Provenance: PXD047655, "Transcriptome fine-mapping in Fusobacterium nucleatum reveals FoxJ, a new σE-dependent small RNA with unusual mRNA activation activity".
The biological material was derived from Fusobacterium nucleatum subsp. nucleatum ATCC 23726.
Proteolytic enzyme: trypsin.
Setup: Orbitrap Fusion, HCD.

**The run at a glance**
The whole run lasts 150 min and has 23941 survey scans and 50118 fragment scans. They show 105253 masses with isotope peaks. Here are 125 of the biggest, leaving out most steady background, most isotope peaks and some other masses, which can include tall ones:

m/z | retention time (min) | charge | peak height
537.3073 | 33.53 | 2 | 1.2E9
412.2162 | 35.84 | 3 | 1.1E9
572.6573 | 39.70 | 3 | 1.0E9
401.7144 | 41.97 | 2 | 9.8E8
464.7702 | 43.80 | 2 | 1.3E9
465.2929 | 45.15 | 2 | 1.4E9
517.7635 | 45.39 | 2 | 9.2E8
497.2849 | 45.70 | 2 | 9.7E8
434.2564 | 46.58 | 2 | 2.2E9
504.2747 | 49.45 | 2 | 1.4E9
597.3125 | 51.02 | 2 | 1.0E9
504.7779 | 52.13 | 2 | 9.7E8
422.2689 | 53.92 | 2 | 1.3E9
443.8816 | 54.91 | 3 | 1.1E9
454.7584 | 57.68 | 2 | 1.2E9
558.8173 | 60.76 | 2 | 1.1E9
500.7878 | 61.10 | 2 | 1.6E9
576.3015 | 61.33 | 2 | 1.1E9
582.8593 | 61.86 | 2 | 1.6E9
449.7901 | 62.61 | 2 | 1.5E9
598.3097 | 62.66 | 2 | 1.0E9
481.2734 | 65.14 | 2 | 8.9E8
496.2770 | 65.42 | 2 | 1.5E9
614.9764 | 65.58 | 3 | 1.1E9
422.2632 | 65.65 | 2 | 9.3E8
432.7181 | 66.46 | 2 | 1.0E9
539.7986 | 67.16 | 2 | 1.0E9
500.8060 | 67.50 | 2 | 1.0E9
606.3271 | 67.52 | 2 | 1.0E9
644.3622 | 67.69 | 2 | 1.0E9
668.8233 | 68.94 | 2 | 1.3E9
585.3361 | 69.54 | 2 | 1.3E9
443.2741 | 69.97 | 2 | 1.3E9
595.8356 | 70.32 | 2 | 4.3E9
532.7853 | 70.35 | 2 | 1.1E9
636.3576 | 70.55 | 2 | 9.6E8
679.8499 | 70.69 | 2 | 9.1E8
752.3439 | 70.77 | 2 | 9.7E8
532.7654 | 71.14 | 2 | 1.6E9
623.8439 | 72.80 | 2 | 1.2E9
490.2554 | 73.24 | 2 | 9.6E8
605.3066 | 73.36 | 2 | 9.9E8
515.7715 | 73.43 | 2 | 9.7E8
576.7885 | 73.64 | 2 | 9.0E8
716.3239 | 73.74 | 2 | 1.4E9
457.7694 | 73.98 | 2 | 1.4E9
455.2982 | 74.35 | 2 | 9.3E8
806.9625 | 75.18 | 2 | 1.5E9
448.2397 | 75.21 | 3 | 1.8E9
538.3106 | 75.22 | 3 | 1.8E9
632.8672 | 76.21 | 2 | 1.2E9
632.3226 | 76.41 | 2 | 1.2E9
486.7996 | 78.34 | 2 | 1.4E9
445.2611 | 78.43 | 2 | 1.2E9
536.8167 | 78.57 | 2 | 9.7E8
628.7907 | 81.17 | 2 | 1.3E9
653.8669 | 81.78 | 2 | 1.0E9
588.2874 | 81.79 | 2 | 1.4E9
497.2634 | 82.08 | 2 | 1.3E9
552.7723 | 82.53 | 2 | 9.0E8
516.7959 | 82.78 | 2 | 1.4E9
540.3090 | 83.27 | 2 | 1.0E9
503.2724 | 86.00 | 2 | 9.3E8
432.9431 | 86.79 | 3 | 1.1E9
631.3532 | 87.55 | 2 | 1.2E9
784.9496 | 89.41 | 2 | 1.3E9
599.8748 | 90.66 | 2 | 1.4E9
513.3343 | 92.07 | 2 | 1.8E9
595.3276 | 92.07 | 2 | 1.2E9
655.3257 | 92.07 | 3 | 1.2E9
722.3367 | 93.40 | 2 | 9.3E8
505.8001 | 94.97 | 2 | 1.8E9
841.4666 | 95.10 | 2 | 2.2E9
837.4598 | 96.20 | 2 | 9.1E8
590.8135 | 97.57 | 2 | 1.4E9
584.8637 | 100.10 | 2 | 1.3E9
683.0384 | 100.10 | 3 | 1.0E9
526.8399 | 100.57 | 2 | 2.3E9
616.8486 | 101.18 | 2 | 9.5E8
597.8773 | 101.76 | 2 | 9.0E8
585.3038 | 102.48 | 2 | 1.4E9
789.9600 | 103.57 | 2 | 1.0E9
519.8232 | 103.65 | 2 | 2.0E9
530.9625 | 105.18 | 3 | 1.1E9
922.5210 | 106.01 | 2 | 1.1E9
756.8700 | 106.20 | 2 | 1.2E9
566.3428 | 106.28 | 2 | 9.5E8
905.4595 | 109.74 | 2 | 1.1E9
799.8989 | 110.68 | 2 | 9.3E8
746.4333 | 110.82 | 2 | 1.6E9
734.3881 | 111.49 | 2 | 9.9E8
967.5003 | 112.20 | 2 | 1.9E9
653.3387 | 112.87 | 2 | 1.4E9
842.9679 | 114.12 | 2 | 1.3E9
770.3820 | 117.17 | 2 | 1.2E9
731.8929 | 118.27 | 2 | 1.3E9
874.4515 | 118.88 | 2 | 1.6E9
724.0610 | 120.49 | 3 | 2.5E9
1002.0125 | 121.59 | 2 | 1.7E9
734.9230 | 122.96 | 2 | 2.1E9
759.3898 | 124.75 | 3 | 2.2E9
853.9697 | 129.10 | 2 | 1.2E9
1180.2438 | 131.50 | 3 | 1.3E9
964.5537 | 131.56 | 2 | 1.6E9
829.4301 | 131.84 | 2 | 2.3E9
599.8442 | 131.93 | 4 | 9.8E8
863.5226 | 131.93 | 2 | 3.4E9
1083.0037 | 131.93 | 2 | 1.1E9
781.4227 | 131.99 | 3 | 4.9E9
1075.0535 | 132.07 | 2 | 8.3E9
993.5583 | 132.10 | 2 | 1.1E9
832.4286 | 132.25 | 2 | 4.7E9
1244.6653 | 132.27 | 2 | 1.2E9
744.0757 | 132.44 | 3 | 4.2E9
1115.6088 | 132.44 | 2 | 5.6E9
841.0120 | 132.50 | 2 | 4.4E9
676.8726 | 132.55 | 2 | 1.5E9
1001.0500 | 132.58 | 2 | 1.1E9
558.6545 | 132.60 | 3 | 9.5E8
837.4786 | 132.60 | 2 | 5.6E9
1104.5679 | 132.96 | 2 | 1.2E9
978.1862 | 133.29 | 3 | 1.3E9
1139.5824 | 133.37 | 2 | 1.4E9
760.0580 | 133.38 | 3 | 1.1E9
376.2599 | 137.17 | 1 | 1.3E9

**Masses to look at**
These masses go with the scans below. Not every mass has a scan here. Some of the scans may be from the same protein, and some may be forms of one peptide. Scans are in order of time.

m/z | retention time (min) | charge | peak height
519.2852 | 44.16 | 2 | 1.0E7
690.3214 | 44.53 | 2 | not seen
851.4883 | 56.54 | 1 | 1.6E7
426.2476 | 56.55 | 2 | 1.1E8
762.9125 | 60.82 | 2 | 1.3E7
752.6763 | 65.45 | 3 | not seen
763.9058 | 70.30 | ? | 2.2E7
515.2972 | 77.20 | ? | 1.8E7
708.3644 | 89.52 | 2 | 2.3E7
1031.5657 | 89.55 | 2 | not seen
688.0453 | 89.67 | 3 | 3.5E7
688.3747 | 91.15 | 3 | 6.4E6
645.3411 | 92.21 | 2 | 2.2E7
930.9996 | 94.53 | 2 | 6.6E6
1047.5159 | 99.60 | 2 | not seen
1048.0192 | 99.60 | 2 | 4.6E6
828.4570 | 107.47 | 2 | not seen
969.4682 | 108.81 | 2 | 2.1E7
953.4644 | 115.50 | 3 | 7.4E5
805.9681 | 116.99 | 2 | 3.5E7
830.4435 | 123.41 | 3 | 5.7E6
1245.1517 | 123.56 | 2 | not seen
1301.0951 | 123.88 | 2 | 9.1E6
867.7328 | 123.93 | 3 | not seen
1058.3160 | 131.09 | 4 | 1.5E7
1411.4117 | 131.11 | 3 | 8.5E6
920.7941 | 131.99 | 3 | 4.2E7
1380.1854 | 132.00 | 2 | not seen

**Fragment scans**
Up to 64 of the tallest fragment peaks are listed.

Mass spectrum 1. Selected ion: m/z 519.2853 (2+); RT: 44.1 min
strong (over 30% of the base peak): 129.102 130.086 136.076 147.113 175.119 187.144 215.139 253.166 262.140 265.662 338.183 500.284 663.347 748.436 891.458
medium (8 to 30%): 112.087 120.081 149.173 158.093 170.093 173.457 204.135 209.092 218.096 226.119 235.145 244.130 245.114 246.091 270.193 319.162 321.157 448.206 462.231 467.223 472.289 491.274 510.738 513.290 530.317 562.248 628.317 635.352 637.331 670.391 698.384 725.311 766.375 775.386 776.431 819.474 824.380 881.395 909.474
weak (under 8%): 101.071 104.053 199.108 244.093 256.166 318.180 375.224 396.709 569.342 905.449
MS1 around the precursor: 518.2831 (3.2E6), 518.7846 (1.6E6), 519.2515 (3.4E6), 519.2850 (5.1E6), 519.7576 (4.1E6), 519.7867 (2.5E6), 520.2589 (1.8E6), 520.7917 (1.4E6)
Possible peptides:
- IRTEYIDK [low, 50%]
- IRTEYLDK [low, 50%]
These differ only by I and L, which have the same mass.
From: V-type ATP synthase beta chain (atpB, Q8RI79)
Peak annotations under the best match: [(112.087, "imm R-NH3"), (129.102, "y1-H2O+"), (130.086, "y1-NH3+"), (136.076, "imm Y"), (147.113, "y1+"), (244.130, "y2-H2O+"), (245.114, "y2-NH3+"), (253.166, "b2-NH3+"), (262.140, "y2+"), (270.193, "b2+"), (375.224, "y3+"), (472.289, "a4+"), (500.284, "b4+"), (635.352, "a5+"), (663.347, "b5+"), (748.436, "a6+"), (776.431, "b6+"), (891.458, "b7+")]
Probably mixed in: IREGLEYR, charge 2, m/z 518.28; its peaks: y1+ 175.119, y2+ 338.183, y3+ 467.223, b5+ 569.342, y5+ 637.331, b6+ 698.384, y6+ 766.375

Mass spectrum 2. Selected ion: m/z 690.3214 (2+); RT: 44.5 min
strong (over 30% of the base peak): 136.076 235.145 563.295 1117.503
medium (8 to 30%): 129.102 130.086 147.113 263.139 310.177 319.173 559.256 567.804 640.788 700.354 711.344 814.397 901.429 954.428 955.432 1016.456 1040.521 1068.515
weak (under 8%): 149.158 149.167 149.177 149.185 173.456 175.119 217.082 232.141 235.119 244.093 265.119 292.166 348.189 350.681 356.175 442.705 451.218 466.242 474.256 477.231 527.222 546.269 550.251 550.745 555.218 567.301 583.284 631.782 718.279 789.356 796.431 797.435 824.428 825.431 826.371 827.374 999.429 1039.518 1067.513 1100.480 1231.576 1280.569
Possible peptides:
- VYTDSNHPFSGR [high, 99%]
From: Peptidyl-prolyl cis-trans isomerase (slyD, D5RCP9)
Peak annotations: [(136.076, "imm Y"), (175.119, "y1+"), (217.082, "internal TD"), (232.141, "y2+"), (235.119, "internal HP"), (235.145, "a2+"), (263.139, "b2+"), (265.119, "internal YT"), (319.173, "y3+"), (350.681, "y6++"), (442.705, "y8-NH3++"), (451.218, "y8++"), (466.242, "y4+"), (546.269, "y5-NH3+"), (550.251, "y10-H2O++"), (550.745, "y10-NH3++"), (559.256, "y10++"), (563.295, "y5+"), (631.782, "y11-H2O++"), (640.788, "y11++"), (700.354, "y6+"), (814.397, "y7+"), (901.429, "y8+"), (999.429, "y9-NH3+"), (1016.456, "y9+"), (1100.480, "y10-NH3+"), (1117.503, "y10+"), (1280.569, "y11+")]
Probably mixed in: AGDPERAEQIYK, charge 2, m/z 688.84; its peaks: y1+ 147.113, b3+ 244.093, y2+ 310.177, b8+ 826.371, b9+ 954.428, b10+ 1067.513

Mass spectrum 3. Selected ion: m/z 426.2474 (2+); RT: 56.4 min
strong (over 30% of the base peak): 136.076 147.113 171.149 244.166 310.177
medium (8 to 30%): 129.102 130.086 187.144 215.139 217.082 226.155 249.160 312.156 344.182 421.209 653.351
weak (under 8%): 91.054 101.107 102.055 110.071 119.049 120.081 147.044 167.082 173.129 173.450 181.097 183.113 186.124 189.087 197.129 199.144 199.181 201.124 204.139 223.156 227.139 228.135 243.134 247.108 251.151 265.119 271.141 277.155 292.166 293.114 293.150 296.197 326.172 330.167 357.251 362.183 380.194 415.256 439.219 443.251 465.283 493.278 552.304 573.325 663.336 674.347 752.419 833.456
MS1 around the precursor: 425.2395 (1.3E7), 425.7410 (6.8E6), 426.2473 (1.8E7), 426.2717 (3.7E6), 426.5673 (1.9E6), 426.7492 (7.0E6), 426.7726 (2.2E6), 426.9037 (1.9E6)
Possible peptides:
- VVTLEYK [high, 99%]
From: Peptidyl-prolyl cis-trans isomerase (slyD, D5RCP9)
Peak annotations: [(101.107, "imm K"), (102.055, "imm E"), (129.102, "y1-H2O+"), (130.086, "y1-NH3+"), (136.076, "imm Y"), (147.113, "y1+"), (171.149, "a2+"), (173.129, "internal VT-CO"), (183.113, "internal VT-H2O"), (187.144, "internal TL-CO"), (197.129, "internal TL-H2O"), (199.144, "b2+"), (201.124, "internal VT"), (215.139, "internal TL"), (243.134, "internal LE"), (265.119, "internal EY-CO"), (292.166, "y2-H2O+"), (293.114, "internal EY"), (293.150, "y2-NH3+"), (310.177, "y2+"), (326.172, "internal TLE-H2O"), (344.182, "internal TLE"), (421.209, "y3-H2O+"), (439.219, "y3+"), (443.251, "internal VTLE"), (552.304, "y4+"), (653.351, "y5+"), (752.419, "y6+")]

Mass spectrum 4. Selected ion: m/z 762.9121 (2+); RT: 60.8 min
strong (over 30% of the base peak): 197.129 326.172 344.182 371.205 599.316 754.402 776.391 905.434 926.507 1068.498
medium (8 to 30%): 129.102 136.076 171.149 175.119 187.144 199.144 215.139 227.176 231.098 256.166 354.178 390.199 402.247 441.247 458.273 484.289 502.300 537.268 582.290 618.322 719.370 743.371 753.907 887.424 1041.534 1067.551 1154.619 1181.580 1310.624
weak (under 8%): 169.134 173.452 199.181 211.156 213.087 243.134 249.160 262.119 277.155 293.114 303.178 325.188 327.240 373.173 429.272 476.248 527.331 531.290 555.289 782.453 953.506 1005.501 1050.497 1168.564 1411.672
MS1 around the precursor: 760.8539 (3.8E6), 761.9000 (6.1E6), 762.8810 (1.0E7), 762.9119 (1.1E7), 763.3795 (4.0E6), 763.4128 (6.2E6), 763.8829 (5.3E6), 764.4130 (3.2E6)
Possible peptides:
- RVDIN(deam)GSPINPVSR [high, 99%]
From: V-type ATP synthase beta chain (atpB, Q8RI79)
Peak annotations: [(175.119, "y1+"), (325.188, "internal PIN"), (354.178, "b3-NH3+"), (371.205, "b3+"), (373.173, "internal IN(deam)GS"), (441.247, "y4-NH3+"), (458.273, "y4+"), (484.289, "b4+"), (555.289, "y5-NH3+"), (582.290, "b5-NH3+"), (599.316, "b5+"), (743.371, "b7+"), (753.907, "precursor-H2O++"), (754.402, "precursor-NH3++"), (782.453, "y7+"), (926.507, "y9+"), (953.506, "b9+"), (1041.534, "y10+"), (1067.551, "b10+"), (1154.619, "y11+")]

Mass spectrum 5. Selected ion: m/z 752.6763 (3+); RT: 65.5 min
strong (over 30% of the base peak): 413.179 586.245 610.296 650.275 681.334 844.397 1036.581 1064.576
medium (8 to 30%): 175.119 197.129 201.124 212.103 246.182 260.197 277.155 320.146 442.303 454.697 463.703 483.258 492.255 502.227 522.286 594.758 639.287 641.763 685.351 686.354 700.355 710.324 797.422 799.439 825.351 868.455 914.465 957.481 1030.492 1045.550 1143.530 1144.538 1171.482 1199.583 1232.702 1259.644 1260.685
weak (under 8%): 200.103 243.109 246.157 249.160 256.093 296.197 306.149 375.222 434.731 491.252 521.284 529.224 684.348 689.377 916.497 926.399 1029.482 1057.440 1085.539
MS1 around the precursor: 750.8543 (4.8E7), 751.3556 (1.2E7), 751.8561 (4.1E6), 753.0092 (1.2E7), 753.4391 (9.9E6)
Possible peptides:
- TREDHADTMNQIYAGYASGR [high, 99%]
From: V-type ATP synthase beta chain (atpB, Q8RI79)
Peak annotations: [(175.119, "y1+"), (243.109, "internal NQ"), (249.160, "internal IY-CO"), (277.155, "internal IY"), (320.146, "b5++"), (413.179, "b7++"), (454.697, "b8-H2O++"), (463.703, "b8++"), (502.227, "b4+"), (529.224, "b9++"), (586.245, "b10++"), (610.296, "y6+"), (639.287, "b5+"), (641.763, "b11-NH3++"), (650.275, "b11++"), (681.334, "y7+"), (710.324, "b6+"), (825.351, "b7+"), (844.397, "y8+"), (926.399, "b8+"), (957.481, "y9+"), (1057.440, "b9+"), (1085.539, "y10+"), (1171.482, "b10+"), (1199.583, "y11+")]
Probably mixed in: VDRISPEAPVPVVK, charge 2, m/z 753.44; its peaks: y2+ 246.182, y4+ 442.303, b7+ 797.422, b8+ 868.455, b10+ 1064.576

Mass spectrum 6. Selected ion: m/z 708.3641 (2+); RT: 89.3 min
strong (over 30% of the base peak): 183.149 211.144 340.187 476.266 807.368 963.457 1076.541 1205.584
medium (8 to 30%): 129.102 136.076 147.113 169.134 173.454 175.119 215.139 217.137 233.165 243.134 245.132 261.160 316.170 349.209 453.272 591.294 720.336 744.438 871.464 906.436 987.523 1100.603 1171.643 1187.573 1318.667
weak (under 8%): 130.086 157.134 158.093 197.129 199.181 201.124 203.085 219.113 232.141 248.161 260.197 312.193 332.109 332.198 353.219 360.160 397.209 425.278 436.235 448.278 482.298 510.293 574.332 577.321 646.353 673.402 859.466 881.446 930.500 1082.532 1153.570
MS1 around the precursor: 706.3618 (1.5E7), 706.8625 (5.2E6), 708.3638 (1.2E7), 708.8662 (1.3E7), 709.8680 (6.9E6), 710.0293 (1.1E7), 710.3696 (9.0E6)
Possible peptides:
- PLELGVSEDMIGR [high, 99%]
From: V-type ATP synthase beta chain (atpB, Q8RI79)
Peak annotations: [(158.093, "y1-NH3+"), (175.119, "y1+"), (183.149, "a2+"), (211.144, "b2+"), (215.139, "internal LE-CO"), (217.137, "internal MI-CO"), (232.141, "y2+"), (243.134, "internal LE"), (245.132, "internal MI"), (312.193, "a3+"), (332.109, "internal SED"), (340.187, "b3+"), (360.160, "internal DMI"), (425.278, "a4+"), (453.272, "b4+"), (476.266, "y4+"), (482.298, "a5+"), (510.293, "b5+"), (591.294, "y5+"), (720.336, "y6+"), (807.368, "y7+"), (906.436, "y8+"), (963.457, "y9+"), (1076.541, "y10+"), (1187.573, "y11-H2O+"), (1205.584, "y11+"), (1318.667, "y12+")]

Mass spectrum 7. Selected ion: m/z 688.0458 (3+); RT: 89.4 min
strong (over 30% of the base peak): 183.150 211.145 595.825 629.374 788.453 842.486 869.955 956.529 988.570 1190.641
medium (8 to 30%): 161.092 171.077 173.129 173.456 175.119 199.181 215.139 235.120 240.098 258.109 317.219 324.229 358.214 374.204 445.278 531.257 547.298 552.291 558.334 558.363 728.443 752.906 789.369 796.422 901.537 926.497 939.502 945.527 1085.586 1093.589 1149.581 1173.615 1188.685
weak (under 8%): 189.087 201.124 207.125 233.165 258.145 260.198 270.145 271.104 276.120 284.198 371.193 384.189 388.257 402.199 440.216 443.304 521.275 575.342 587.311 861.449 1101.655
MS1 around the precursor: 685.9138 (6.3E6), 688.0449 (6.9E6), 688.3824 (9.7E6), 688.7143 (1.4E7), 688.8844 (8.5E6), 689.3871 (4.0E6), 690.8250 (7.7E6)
Possible peptides:
- LPIFSGSGLPHNNVAAQIAR [high, 99%]
From: V-type ATP synthase beta chain (atpB, Q8RI79)
Peak annotations: [(175.119, "y1+"), (183.150, "a2+"), (207.125, "internal PH-CO"), (211.145, "b2+"), (235.120, "internal PH"), (258.145, "internal SGL"), (324.229, "b3+"), (358.214, "internal PIF"), (547.298, "y10++"), (558.334, "b5+"), (587.311, "y11-NH3++"), (595.825, "y11++"), (629.374, "y6+"), (728.443, "y7+"), (752.906, "b15++"), (796.422, "y16++"), (842.486, "y8+"), (861.449, "y17-NH3++"), (869.955, "y17++"), (926.497, "y18++"), (939.502, "y9-NH3+"), (956.529, "y9+"), (1093.589, "y10+"), (1173.615, "y11-NH3+"), (1190.641, "y11+")]
Probably mixed in: ILGM(ox)GDVVSLVEK, charge 2, m/z 688.38; its peaks: b3+ 284.198, y5+ 575.342, y9+ 945.527, y11+ 1149.581

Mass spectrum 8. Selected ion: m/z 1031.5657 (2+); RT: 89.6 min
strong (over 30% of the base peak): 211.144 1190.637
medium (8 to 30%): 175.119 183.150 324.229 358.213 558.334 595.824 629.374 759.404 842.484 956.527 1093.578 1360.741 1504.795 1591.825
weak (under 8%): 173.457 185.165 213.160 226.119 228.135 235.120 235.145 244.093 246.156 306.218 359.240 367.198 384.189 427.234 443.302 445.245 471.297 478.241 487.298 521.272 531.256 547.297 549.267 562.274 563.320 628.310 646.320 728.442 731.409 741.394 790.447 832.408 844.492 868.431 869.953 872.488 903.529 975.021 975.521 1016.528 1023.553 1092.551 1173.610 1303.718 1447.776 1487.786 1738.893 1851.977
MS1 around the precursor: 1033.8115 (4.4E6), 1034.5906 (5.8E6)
The same neutral mass as scan 7, in a different charge state and at about the same time. Recurring here: scan 7's y7+, y8+, y9+, y10+, y10++, y11+, y11++ and y17++.
Possible peptides:
- LPIFSGSGLPHNNVAAQIAR [high, 99%]
From: V-type ATP synthase beta chain (atpB, Q8RI79)
Peak annotations: [(175.119, "y1+"), (183.150, "a2+"), (211.144, "b2+"), (235.120, "internal PH"), (246.156, "y2+"), (306.218, "b3-H2O+"), (324.229, "b3+"), (358.213, "internal PIF"), (359.240, "y3+"), (443.302, "a4+"), (445.245, "internal PIFS"), (471.297, "b4+"), (487.298, "y4+"), (547.297, "y10++"), (558.334, "b5+"), (562.274, "internal PHNNV"), (595.824, "y11++"), (629.374, "y6+"), (728.442, "y7+"), (731.409, "a8+"), (741.394, "b8-H2O+"), (759.404, "b8+"), (842.484, "y8+"), (844.492, "a9+"), (869.953, "y17++"), (872.488, "b9+"), (956.527, "y9+"), (975.021, "y19++"), (975.521, "y19++ M+1"), (1093.578, "y10+"), (1173.610, "y11-NH3+"), (1190.637, "y11+"), (1303.718, "y12+"), (1360.741, "y13+"), (1447.776, "y14+"), (1504.795, "b15+"), (1591.825, "y16+"), (1738.893, "y17+"), (1851.977, "y18+")]

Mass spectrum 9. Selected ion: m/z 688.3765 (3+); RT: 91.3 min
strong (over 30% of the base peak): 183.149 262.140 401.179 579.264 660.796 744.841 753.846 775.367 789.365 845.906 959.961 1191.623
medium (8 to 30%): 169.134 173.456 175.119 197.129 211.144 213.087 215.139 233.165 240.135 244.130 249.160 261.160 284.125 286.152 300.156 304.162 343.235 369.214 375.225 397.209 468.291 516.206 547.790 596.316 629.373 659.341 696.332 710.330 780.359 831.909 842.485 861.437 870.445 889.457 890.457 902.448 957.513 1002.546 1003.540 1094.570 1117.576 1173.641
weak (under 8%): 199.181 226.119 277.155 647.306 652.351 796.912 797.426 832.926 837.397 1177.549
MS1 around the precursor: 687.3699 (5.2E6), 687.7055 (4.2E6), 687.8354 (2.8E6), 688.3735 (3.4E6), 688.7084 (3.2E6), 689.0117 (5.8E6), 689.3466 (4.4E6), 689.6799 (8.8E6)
Compared with scan 8, the neutral mass is about 0.99 Da heavier. The peaks in common include that scan's b2+, y1+, y6+ and y8+. Shifted by that mass, divided by the ion's charge: that scan's y9+ to 957.513, y10+ to 1094.570, y10++ to 547.790, y11+ to 1191.623, y11++ to 596.316.
Possible peptides:
- LPIFSGSGLPHN(deam)NVAAQIAR [fairly high, 85%]
From: V-type ATP synthase beta chain (atpB, Q8RI79)
Peak annotations: [(175.119, "y1+"), (183.149, "a2+"), (211.144, "b2+"), (547.790, "y10++"), (596.316, "y11++"), (629.373, "y6+"), (796.912, "y16++"), (842.485, "y8+"), (861.437, "y17-H2O++"), (870.445, "y17++"), (957.513, "y9+"), (1094.570, "y10+"), (1191.623, "y11+")]

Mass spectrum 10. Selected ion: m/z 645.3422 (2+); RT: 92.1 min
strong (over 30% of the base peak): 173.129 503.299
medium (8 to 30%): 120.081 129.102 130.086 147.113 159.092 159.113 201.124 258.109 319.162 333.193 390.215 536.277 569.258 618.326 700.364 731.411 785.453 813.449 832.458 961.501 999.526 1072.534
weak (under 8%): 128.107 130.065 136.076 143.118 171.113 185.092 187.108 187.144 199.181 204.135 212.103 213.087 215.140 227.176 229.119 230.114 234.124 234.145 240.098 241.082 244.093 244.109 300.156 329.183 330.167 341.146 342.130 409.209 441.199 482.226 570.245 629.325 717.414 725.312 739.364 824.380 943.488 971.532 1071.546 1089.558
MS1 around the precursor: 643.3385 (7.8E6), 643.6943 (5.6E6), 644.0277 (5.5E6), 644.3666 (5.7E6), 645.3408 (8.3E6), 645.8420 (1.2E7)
Possible peptides:
- SIQETLDLGWK [high, 99%]
From: a variant or close relative of V-type ATP synthase beta chain (atpB, Q8RI79)
Peak annotations: [(129.102, "y1-H2O+"), (130.086, "y1-NH3+"), (143.118, "internal LG-CO"), (147.113, "y1+"), (159.092, "imm W"), (171.113, "internal LG"), (173.129, "a2+"), (201.124, "b2+"), (229.119, "internal LD"), (230.114, "internal QE-CO"), (240.098, "internal QE-H2O"), (244.109, "internal GW"), (258.109, "internal QE"), (329.183, "b3+"), (330.167, "internal TLD"), (333.193, "y2+"), (390.215, "y3+"), (441.199, "b4-NH3+"), (503.299, "y4+"), (536.277, "y9-H2O++"), (618.326, "y5+"), (731.411, "y6+"), (832.458, "y7+"), (943.488, "y8-H2O+"), (961.501, "y8+"), (1071.546, "y9-H2O+"), (1072.534, "y9-NH3+"), (1089.558, "y9+")]
Probably mixed in: LTREEAIWLVNEYDGK, charge 3, m/z 646.00; its peaks: y2+ 204.135, b2+ 215.140, y3+ 319.162, y4+ 482.226, b5+ 629.325, b6+ 700.364, y6+ 725.312, b7+ 813.449, y7+ 824.380, b8+ 999.526

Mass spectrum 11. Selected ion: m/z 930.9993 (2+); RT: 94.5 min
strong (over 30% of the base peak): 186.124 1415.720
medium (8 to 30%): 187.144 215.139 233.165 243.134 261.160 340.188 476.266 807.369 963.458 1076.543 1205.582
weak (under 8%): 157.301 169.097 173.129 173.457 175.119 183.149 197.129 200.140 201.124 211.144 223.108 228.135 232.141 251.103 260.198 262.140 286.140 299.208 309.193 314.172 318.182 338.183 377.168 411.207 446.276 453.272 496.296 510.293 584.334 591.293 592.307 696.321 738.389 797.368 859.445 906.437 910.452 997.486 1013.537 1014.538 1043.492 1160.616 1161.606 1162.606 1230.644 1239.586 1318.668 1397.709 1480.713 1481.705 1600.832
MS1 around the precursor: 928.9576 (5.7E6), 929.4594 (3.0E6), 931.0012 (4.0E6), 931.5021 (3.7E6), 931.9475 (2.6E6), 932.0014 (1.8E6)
Against scan 6, this peptide measures about 445.27 Da heavier. Recurring here: that scan's y4+, y5+, y7+, y8+, y9+, y10+, y11+ and y12+.
Possible peptides:
- FLGKPLELGVSEDMIGR [high, 99%]
From: V-type ATP synthase beta chain (atpB, Q8RI79)
Peak annotations: [(175.119, "y1+"), (183.149, "internal PL-CO"), (186.124, "internal GK"), (211.144, "internal PL"), (232.141, "y2+"), (233.165, "a2+"), (261.160, "b2+"), (299.208, "internal LGK"), (318.182, "b3+"), (340.188, "internal PLE"), (446.276, "b4+"), (453.272, "internal PLEL"), (476.266, "y4+"), (510.293, "internal PLELG"), (591.293, "y5+"), (807.369, "y7+"), (906.437, "y8+"), (963.458, "y9+"), (1076.543, "y10+"), (1205.582, "y11+"), (1318.668, "y12+"), (1397.709, "y13-H2O+"), (1415.720, "y13+"), (1600.832, "y15+")]
Probably mixed in: ELAFYNQSLTGYVDDK, charge 2, m/z 931.95; its peaks: b2+ 243.134, y2+ 262.140, b3+ 314.172, y3+ 377.168, y6+ 696.321, y7+ 797.368, y8+ 910.452, y9+ 997.486, y11+ 1239.586

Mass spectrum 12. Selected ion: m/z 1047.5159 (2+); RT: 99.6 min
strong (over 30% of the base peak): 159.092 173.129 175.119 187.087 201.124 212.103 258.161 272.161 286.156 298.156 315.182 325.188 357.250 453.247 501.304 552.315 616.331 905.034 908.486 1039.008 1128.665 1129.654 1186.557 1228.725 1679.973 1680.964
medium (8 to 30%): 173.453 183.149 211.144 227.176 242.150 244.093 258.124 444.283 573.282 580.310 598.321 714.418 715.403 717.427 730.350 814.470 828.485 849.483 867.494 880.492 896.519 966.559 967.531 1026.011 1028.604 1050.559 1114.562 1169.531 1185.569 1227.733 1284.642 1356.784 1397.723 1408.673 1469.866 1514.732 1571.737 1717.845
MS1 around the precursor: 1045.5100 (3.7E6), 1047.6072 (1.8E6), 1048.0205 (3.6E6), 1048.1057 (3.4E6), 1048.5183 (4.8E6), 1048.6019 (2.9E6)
Possible peptides:
- RGYPGYLYTDLSQIYER [fairly high, 90%]
From: V-type ATP synthase beta chain (atpB, Q8RI79)
Peak annotations: [(175.119, "y1+"), (580.310, "y4+"), (908.486, "y7+"), (1039.008, "precursor-NH3++"), (1169.531, "b10-NH3+"), (1186.557, "b10+"), (1514.732, "b13+"), (1717.845, "y14+")]
Probably mixed in: VWKPNLQVTTLVVNGSPIK, charge 2, m/z 1047.11; its peaks: b2+ 286.156, y3+ 357.250, y4+ 444.283, y5+ 501.304, y7+ 714.418, y11+ 1128.665, y12+ 1227.733, y16+ 1679.973

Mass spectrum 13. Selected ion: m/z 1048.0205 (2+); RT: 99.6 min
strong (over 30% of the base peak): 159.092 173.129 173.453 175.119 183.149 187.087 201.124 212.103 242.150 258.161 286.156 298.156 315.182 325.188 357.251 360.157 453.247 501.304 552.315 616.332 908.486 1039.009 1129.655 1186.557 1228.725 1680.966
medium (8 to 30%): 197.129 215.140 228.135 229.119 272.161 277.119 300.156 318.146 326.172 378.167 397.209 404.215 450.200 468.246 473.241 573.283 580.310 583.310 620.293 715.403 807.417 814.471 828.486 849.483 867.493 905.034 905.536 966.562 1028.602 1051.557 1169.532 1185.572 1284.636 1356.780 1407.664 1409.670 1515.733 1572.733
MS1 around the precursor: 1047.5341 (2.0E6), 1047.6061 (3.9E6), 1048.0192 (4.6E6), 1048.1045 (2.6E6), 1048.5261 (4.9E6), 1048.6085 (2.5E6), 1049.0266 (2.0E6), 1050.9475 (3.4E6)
Possible peptides:
- RGYPGYLYTDLSQIYER isolated at M+1 [fairly high, 85%]
From: V-type ATP synthase beta chain (atpB, Q8RI79)
Peak annotations: [(175.119, "y1+"), (318.146, "internal GYP"), (450.200, "y3-NH3+"), (580.310, "y4+"), (807.417, "b7+"), (908.486, "y7+"), (1039.009, "precursor-NH3++"), (1169.532, "b10-NH3+"), (1186.557, "b10+")]

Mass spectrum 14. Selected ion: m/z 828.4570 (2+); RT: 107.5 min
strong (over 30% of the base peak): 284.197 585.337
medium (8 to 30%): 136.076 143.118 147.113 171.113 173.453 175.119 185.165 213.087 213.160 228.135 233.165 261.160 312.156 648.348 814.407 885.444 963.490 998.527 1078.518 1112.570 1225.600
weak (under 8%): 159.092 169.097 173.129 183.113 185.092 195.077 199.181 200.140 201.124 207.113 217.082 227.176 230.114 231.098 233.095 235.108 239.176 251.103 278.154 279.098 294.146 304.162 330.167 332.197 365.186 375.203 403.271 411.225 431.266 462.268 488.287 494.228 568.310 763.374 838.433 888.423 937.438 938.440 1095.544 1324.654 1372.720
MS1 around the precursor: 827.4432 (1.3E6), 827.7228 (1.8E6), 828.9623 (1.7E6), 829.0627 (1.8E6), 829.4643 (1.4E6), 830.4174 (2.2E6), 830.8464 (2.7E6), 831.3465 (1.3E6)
Possible peptides:
- AVLFINLANDPAIER [high, 99%]
From: V-type ATP synthase beta chain (atpB, Q8RI79)
Peak annotations: [(143.118, "a2+"), (169.097, "internal PA"), (171.113, "b2+"), (175.119, "y1+"), (185.092, "internal DP-CO"), (185.165, "internal VL-CO"), (200.140, "internal IN-CO"), (213.087, "internal DP"), (213.160, "internal VL"), (228.135, "internal IN"), (233.165, "internal LF-CO"), (261.160, "internal LF"), (284.197, "b3+"), (304.162, "y2+"), (375.203, "internal FIN"), (403.271, "a4+"), (411.225, "internal PAIE"), (431.266, "b4+"), (488.287, "y4+"), (568.310, "y5-NH3+"), (585.337, "y5+"), (814.407, "y7+"), (885.444, "y8+"), (998.527, "y9+"), (1095.544, "y10-NH3+"), (1112.570, "y10+"), (1372.720, "y12+")]
Probably mixed in: ETVVFDTVDWSVTR, charge 2, m/z 827.41; its peaks: b2+ 231.098, b3+ 330.167, y4+ 462.268, y5+ 648.348, y6+ 763.374, y8+ 963.490, y9+ 1078.518, y11+ 1324.654

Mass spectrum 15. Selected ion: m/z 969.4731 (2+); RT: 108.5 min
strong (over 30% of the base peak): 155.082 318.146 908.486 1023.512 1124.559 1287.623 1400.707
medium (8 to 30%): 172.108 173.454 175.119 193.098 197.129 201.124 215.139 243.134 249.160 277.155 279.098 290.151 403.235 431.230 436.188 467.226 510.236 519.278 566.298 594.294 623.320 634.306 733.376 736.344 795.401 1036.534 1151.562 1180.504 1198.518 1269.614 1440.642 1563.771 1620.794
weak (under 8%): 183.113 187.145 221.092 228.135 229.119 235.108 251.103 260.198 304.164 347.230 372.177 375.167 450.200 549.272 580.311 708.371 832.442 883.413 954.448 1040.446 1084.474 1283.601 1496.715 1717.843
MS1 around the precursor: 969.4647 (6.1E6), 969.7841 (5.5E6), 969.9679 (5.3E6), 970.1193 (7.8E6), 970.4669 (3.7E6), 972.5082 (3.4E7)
Relative to scan 12, the neutral mass is about 156.09 Da lighter. Recurring here: scan 12's y1+, y4+, y7+ and y14+.
Possible peptides:
- GYPGYLYTDLSQIYER [high, 99%]
From: V-type ATP synthase beta chain (atpB, Q8RI79)
Peak annotations: [(155.082, "internal PG"), (175.119, "y1+"), (183.113, "internal LS-H2O"), (193.098, "a2+"), (201.124, "internal LS"), (221.092, "b2+"), (229.119, "internal DL"), (249.160, "internal YL-CO"), (277.155, "internal YL"), (290.151, "a3+"), (304.164, "y2+"), (318.146, "b3+"), (375.167, "b4+"), (431.230, "internal PGYL"), (450.200, "y3-NH3+"), (467.226, "y3+"), (580.311, "y4+"), (594.294, "internal PGYLY"), (708.371, "y5+"), (795.401, "y6+"), (908.486, "y7+"), (1023.512, "y8+"), (1124.559, "y9+"), (1269.614, "y10-H2O+"), (1287.623, "y10+"), (1400.707, "y11+"), (1563.771, "y12+"), (1620.794, "y13+"), (1717.843, "y14+")]

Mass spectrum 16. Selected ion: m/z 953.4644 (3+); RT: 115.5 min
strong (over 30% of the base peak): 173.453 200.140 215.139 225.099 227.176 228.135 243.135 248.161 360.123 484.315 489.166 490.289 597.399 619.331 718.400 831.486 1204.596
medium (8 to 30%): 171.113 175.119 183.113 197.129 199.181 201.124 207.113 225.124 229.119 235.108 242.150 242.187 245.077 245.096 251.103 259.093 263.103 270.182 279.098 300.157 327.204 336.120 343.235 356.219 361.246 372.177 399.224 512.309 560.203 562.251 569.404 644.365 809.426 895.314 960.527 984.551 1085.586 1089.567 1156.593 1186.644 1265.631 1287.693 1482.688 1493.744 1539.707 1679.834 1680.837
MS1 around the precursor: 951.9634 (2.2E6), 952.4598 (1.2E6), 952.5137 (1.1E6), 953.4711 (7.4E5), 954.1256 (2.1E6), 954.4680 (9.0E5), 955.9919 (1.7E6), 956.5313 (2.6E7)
Possible peptides:
- LKIEIPM(ox)DEAYGDYDEELVEELTK [fairly high, 90%]
From: Peptidyl-prolyl cis-trans isomerase (slyD, D5RCP9)
Peak annotations: [(242.187, "b2+"), (248.161, "y2+"), (336.120, "internal YGD"), (343.235, "y3-H2O+"), (356.219, "internal IEI"), (360.123, "internal PM(ox)D"), (361.246, "y3+"), (372.177, "internal EEL"), (484.315, "b4+"), (489.166, "internal PM(ox)DE"), (490.289, "y4+"), (560.203, "internal PM(ox)DEA"), (569.404, "a5+"), (597.399, "b5+"), (619.331, "y5+"), (718.400, "y6+"), (831.486, "y7+"), (960.527, "y8+"), (1089.567, "y9+"), (1156.593, "b10+"), (1204.596, "y10+"), (1482.688, "y12+"), (1539.707, "y13+")]

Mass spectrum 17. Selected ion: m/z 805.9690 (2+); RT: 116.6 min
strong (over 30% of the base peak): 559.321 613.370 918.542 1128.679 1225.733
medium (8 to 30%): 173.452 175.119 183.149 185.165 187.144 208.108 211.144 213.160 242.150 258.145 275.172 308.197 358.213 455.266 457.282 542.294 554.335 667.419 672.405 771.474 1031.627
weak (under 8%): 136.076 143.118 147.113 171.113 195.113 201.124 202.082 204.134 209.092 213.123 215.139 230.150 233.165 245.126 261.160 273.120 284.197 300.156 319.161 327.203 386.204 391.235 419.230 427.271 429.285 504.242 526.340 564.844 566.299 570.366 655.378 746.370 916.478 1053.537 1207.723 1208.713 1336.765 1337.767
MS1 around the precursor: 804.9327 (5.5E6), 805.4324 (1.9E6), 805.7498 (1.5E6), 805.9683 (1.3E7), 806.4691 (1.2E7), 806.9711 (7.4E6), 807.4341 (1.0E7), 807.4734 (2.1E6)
Possible peptides:
- SGIQPPIFVIPSLSR [high, 99%]
From: V-type ATP synthase beta chain (atpB, Q8RI79)
Peak annotations: [(143.118, "internal GI-CO"), (171.113, "internal GI"), (175.119, "y1+"), (183.149, "internal PI-CO"), (185.165, "internal VI-CO"), (195.113, "internal PP"), (201.124, "internal SL"), (211.144, "internal PI"), (213.160, "internal VI"), (230.150, "a3+"), (233.165, "internal IF-CO"), (242.150, "internal IQ"), (245.126, "y2-NH3+"), (258.145, "b3+"), (261.160, "internal IF"), (308.197, "internal PPI"), (358.213, "y3-NH3+"), (386.204, "b4+"), (455.266, "internal PPIF"), (457.282, "internal PIFV"), (542.294, "y5-NH3+"), (554.335, "internal PPIFV"), (559.321, "y5+"), (564.844, "y10++"), (570.366, "internal PIFVI"), (613.370, "y11++"), (655.378, "y6-NH3+"), (667.419, "internal PPIFVI"), (672.405, "y6+"), (771.474, "y7+"), (918.542, "y8+"), (1031.627, "y9+"), (1128.679, "y10+"), (1207.723, "y11-H2O+"), (1208.713, "y11-NH3+"), (1225.733, "y11+"), (1336.765, "y12-NH3+"), (1337.767, "y12-NH3+ M+1")]

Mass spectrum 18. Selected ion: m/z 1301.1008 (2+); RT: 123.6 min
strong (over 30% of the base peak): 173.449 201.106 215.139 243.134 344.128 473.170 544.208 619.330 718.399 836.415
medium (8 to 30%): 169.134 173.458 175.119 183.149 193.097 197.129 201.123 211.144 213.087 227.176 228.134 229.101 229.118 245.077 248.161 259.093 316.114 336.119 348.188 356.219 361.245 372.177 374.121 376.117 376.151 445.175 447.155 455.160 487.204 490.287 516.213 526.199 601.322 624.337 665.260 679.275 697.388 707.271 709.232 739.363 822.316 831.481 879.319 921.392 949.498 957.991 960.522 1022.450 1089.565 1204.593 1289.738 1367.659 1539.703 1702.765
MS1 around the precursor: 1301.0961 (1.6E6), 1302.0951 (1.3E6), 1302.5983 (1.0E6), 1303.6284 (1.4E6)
Against scan 16, this peptide measures about 257.18 Da lighter. Recurring here: scan 16's y4+, y5+, y6+, y7+, y8+, y9+, y10+ and y13+.
Possible peptides:
- IEIPMDEAYGDYDEELVEELTK [high, 99%]
From: Peptidyl-prolyl cis-trans isomerase (slyD, D5RCP9)
Peak annotations: [(215.139, "a2+"), (243.134, "b2+"), (248.161, "y2+"), (316.114, "internal DEA"), (336.119, "internal YGD"), (344.128, "internal PMD"), (356.219, "b3+"), (361.245, "y3+"), (372.177, "internal EEL"), (374.121, "internal DEE"), (376.117, "internal MDE"), (447.155, "internal MDEA"), (473.170, "internal PMDE"), (487.204, "internal DEEL"), (490.287, "y4+"), (544.208, "internal PMDEA"), (601.322, "y5-H2O+"), (619.330, "y5+"), (707.271, "internal PMDEAY"), (718.399, "y6+"), (831.481, "y7+"), (960.522, "y8+"), (1089.565, "y9+"), (1204.593, "y10+"), (1367.659, "y11+"), (1539.703, "y13+"), (1702.765, "y14+")]

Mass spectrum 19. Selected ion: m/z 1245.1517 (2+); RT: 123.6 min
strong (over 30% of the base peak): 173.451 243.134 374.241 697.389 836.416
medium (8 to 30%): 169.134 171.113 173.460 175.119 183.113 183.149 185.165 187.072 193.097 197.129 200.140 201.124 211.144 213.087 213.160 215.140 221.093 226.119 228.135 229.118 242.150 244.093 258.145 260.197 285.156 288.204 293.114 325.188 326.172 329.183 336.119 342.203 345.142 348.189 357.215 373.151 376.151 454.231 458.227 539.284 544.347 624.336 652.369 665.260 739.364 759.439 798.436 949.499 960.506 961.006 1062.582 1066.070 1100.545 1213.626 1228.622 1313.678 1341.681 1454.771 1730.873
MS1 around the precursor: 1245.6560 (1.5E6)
Possible peptides:
- VLEIDGDRAMIQLFEGSAGINLK [fairly high, 90%]
From: V-type ATP synthase beta chain (atpB, Q8RI79)
Peak annotations: [(185.165, "a2+"), (213.160, "b2+"), (242.150, "internal AGI"), (260.197, "y2+"), (285.156, "internal GIN"), (329.183, "internal SAGI"), (342.203, "b3+"), (345.142, "internal EGSA"), (357.215, "y3-NH3+"), (374.241, "y3+"), (544.347, "y5+"), (759.439, "y8+"), (960.506, "y18++"), (961.006, "y18++ M+1"), (1100.545, "b10+"), (1213.626, "b11+"), (1341.681, "b12+"), (1454.771, "b13+"), (1730.873, "b15+")]

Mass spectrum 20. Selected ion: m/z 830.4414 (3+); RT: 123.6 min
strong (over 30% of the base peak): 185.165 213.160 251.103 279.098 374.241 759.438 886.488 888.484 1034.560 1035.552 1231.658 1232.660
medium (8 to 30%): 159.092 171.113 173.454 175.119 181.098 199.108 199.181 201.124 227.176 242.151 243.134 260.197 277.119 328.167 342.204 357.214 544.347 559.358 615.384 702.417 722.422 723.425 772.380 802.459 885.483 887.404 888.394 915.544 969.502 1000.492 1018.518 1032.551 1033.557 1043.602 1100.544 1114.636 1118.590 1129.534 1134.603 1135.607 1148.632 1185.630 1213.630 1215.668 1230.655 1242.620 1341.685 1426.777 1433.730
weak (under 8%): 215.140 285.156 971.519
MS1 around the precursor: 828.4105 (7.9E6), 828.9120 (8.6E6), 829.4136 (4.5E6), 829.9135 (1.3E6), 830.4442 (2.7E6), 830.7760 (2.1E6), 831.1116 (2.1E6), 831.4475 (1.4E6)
The same neutral mass as scan 19, in a different charge state and at about the same time. The peaks in common include scan 19's b3+, b10+, b11+, b12+, y2+, y3+, y5+ and y8+.
Possible peptides:
- VLEIDGDRAMIQLFEGSAGINLK [high, 99%]
From: V-type ATP synthase beta chain (atpB, Q8RI79)
Peak annotations: [(185.165, "a2+"), (213.160, "b2+"), (242.151, "internal AGI"), (260.197, "y2+"), (285.156, "internal GIN"), (342.204, "b3+"), (357.214, "y3-NH3+"), (374.241, "y3+"), (544.347, "y5+"), (615.384, "y6+"), (702.417, "y7+"), (759.438, "y8+"), (888.484, "y9+"), (969.502, "b9+"), (1018.518, "y10-NH3+"), (1035.552, "y10+"), (1100.544, "b10+"), (1148.632, "y11+"), (1185.630, "a11+"), (1213.630, "b11+"), (1341.685, "b12+")]

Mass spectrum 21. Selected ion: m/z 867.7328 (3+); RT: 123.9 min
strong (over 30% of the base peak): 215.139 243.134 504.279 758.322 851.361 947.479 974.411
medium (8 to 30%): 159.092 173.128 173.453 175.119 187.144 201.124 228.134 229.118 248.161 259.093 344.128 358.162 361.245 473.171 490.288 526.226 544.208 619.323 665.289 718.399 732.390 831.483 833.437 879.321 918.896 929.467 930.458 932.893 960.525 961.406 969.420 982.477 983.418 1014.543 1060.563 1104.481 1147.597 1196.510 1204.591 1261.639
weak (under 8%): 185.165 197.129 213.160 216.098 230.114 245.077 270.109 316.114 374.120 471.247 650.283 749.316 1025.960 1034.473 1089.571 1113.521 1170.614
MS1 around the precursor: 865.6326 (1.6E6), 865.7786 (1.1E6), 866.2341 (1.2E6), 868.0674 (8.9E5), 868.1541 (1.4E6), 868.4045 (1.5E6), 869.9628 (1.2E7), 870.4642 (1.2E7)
The same neutral mass as scan 18, at another charge and at about the same time. The peaks in common include that scan's y2+, y3+, y4+, y6+, y7+, y8+, y9+ and y10+.
Possible peptides:
- IEIPMDEAYGDYDEELVEELTK [fairly high, 90%]
From: Peptidyl-prolyl cis-trans isomerase (slyD, D5RCP9)
Peak annotations: [(215.139, "a2+"), (243.134, "b2+"), (248.161, "y2+"), (316.114, "internal DEA"), (344.128, "internal PMD"), (358.162, "internal VEE"), (361.245, "y3+"), (374.120, "internal DEE"), (471.247, "internal EELV"), (473.171, "internal PMDE"), (490.288, "y4+"), (544.208, "internal PMDEA"), (718.399, "y6+"), (831.483, "y7+"), (960.525, "y8+"), (1089.571, "y9+"), (1204.591, "y10+")]

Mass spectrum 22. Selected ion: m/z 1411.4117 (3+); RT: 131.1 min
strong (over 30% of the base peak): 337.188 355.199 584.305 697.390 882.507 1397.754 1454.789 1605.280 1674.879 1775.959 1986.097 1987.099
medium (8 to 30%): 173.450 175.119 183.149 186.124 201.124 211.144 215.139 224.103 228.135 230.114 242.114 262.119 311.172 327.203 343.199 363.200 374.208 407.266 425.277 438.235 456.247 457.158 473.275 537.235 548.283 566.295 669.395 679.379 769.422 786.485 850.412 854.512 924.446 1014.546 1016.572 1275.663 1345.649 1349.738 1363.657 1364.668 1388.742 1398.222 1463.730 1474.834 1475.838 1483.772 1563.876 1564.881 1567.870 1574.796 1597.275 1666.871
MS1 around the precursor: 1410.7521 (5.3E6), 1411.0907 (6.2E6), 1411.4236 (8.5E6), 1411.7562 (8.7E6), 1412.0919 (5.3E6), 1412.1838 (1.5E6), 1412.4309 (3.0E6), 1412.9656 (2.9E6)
Possible peptides:
- GKPGSITQIPILTMPEDDITHPIPDLTGYITEGQIILSR isolated at M+2 [fairly high, 90%]
From: V-type ATP synthase beta chain (atpB, Q8RI79)
Peak annotations: [(175.119, "y1+"), (186.124, "b2+"), (224.103, "internal PGS-H2O"), (242.114, "internal PGS"), (343.199, "internal ITQ"), (355.199, "internal PGSI"), (425.277, "internal PILT"), (456.247, "internal PGSIT"), (457.158, "internal PEDD"), (584.305, "internal PGSITQ"), (769.422, "b8+"), (786.485, "y7+"), (854.512, "a9+"), (882.507, "b9+"), (1016.572, "y9+"), (1275.663, "y23-NH3++"), (1349.738, "y12+"), (1563.876, "y14+"), (1564.881, "y14+ M+1"), (1674.879, "y30++"), (1775.959, "y16+"), (1986.097, "y18+"), (1987.099, "y18+ M+1")]

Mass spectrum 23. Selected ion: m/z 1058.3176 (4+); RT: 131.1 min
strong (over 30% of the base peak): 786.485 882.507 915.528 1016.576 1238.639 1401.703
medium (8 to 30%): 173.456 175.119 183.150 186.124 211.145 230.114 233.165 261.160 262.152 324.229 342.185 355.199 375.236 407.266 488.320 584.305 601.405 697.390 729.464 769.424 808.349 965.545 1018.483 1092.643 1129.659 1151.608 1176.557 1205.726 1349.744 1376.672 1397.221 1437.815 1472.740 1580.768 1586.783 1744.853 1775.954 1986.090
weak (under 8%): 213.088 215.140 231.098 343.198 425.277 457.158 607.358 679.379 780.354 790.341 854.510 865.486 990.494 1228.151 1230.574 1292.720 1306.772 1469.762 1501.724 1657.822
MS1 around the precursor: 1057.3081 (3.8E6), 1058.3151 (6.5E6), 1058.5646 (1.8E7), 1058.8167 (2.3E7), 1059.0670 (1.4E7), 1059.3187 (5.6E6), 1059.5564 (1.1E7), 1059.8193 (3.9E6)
Possible peptides:
- GKPGSITQIPILTMPEDDITHPIPDLTGYITEGQIILSR [high, 99%]
From: V-type ATP synthase beta chain (atpB, Q8RI79)
Peak annotations: [(175.119, "y1+"), (183.150, "internal IP-CO"), (186.124, "b2+"), (211.145, "internal IP"), (213.088, "internal PD"), (215.140, "internal IT"), (230.114, "internal TQ"), (231.098, "internal TE"), (262.152, "y2+"), (324.229, "internal IPI"), (343.198, "internal ITQ"), (355.199, "internal PGSI"), (375.236, "y3+"), (425.277, "internal PILT"), (457.158, "internal PEDD"), (488.320, "y4+"), (584.305, "internal PGSITQ"), (601.405, "y5+"), (729.464, "y6+"), (769.424, "b8+"), (786.485, "y7+"), (854.510, "a9+"), (865.486, "b9-NH3+"), (882.507, "b9+"), (915.528, "y8+"), (1016.576, "y9+"), (1092.643, "b11+"), (1129.659, "y10+"), (1205.726, "b12+"), (1228.151, "b23++"), (1292.720, "y11+"), (1306.772, "b13+"), (1349.744, "y12+"), (1397.221, "y25++"), (1437.815, "b14+"), (1469.762, "b28++"), (1775.954, "y16+"), (1986.090, "y18+")]

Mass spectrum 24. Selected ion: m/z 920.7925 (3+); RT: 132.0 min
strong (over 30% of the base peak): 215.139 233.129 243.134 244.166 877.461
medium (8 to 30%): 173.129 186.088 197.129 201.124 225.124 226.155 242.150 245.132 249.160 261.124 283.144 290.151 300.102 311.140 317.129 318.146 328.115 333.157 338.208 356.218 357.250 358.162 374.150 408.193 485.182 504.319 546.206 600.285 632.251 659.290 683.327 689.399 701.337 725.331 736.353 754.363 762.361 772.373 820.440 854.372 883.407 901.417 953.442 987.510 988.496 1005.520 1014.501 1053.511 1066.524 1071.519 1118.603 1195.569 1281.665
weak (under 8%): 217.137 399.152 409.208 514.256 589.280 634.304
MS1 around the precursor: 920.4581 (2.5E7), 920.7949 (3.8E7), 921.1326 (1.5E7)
Possible peptides:
- ELLEDTAELGPYFYIQGMGQFLPK isolated at M+1 [high, 99%]
From: Peptidyl-prolyl cis-trans isomerase (slyD, D5RCP9)
Peak annotations: [(186.088, "internal QG"), (215.139, "a2+"), (225.124, "b2-H2O+"), (226.155, "y2-H2O+"), (233.129, "internal PY-CO"), (242.150, "internal IQ"), (243.134, "b2+"), (244.166, "y2+"), (261.124, "internal PY"), (283.144, "internal YF-CO"), (311.140, "internal YF"), (317.129, "internal QGM"), (318.146, "internal GPY"), (333.157, "internal GQF"), (338.208, "b3-H2O+"), (356.218, "b3+"), (357.250, "y3+"), (358.162, "internal LED"), (374.150, "internal QGMG"), (408.193, "internal PYF"), (504.319, "y4+"), (600.285, "b5+"), (683.327, "b6-H2O+"), (689.399, "y6+"), (701.337, "b6+"), (754.363, "b7-H2O+"), (772.373, "b7+"), (820.440, "y7+"), (877.461, "y8+"), (883.407, "b8-H2O+"), (901.417, "b8+"), (988.496, "y9-NH3+"), (1005.520, "y9+"), (1014.501, "b9+"), (1053.511, "b10-H2O+"), (1071.519, "b10+"), (1118.603, "y10+"), (1281.665, "y11+")]

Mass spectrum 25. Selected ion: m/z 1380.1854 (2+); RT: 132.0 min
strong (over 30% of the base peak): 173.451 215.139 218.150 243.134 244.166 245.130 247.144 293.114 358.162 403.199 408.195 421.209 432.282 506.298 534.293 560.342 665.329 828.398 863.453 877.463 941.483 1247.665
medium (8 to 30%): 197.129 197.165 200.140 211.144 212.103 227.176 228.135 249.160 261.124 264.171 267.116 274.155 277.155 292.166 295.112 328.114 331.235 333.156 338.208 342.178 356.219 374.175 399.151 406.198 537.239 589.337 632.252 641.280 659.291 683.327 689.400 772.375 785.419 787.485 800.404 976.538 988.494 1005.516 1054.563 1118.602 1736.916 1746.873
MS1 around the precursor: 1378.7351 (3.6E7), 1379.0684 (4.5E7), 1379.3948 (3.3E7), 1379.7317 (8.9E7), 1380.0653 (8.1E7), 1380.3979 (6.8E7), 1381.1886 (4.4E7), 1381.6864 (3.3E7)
Possible peptides:
- ELLEDTAELGPYFYIQGMGQFLPK [fairly high, 90%]
From: Peptidyl-prolyl cis-trans isomerase (slyD, D5RCP9)
Peak annotations: [(215.139, "a2+"), (243.134, "b2+"), (244.166, "y2+"), (333.156, "internal GQF"), (338.208, "b3-H2O+"), (356.219, "b3+"), (358.162, "internal LED"), (408.195, "internal PYF"), (683.327, "b6-H2O+"), (689.400, "y6+"), (772.375, "b7+"), (877.463, "y8+"), (988.494, "y9-NH3+"), (1005.516, "y9+"), (1118.602, "y10+")]

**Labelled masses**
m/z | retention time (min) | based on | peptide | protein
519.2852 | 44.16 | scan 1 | IRTEYIDK (I or L uncertain) | atpB
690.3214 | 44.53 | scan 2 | VYTDSNHPFSGR | slyD
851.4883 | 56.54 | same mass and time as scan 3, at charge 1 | VVTLEYK | slyD
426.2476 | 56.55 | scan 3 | VVTLEYK | slyD
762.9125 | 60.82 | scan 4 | RVDIN(deam)GSPINPVSR | atpB
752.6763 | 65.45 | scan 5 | TREDHADTMNQIYAGYASGR | atpB
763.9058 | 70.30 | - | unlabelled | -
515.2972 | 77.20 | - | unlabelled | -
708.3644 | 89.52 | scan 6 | PLELGVSEDMIGR | atpB
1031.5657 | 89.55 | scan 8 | LPIFSGSGLPHNNVAAQIAR | atpB
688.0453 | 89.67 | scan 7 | LPIFSGSGLPHNNVAAQIAR | atpB
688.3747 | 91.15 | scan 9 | LPIFSGSGLPHN(deam)NVAAQIAR | atpB
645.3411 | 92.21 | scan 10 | SIQETLDLGWK | a variant or close relative of atpB
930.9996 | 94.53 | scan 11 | FLGKPLELGVSEDMIGR | atpB
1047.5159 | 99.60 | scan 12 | RGYPGYLYTDLSQIYER | atpB
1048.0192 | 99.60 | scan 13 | RGYPGYLYTDLSQIYER isolated at M+1 | atpB
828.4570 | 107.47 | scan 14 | AVLFINLANDPAIER | atpB
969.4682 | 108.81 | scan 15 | GYPGYLYTDLSQIYER | atpB
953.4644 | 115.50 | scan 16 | LKIEIPM(ox)DEAYGDYDEELVEELTK | slyD
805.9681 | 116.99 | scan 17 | SGIQPPIFVIPSLSR | atpB
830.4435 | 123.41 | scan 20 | VLEIDGDRAMIQLFEGSAGINLK | atpB
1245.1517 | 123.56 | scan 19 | VLEIDGDRAMIQLFEGSAGINLK | atpB
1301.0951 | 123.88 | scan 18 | IEIPMDEAYGDYDEELVEELTK | slyD
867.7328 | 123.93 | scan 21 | IEIPMDEAYGDYDEELVEELTK | slyD
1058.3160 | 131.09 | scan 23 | GKPGSITQIPILTMPEDDITHPIPDLTGYITEGQIILSR | atpB
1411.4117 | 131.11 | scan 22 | GKPGSITQIPILTMPEDDITHPIPDLTGYITEGQIILSR isolated at M+2 | atpB
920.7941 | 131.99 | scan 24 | ELLEDTAELGPYFYIQGMGQFLPK isolated at M+1 | slyD
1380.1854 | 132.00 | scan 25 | ELLEDTAELGPYFYIQGMGQFLPK | slyD

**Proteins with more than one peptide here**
- Scans 1, 4, 5, 6, 7, 8, 9, 10, 11, 12, 13, 14, 15, 17, 19, 20, 22 and 23: 13 peptides of V-type ATP synthase beta chain (atpB, Q8RI79) or of its close relatives.
- Scans 2, 3, 16, 18, 21, 24 and 25: 5 peptides of Peptidyl-prolyl cis-trans isomerase (slyD, D5RCP9). These scans cover residues 8-14, 22-45, 59-82 and 119-130 of its 164 residues.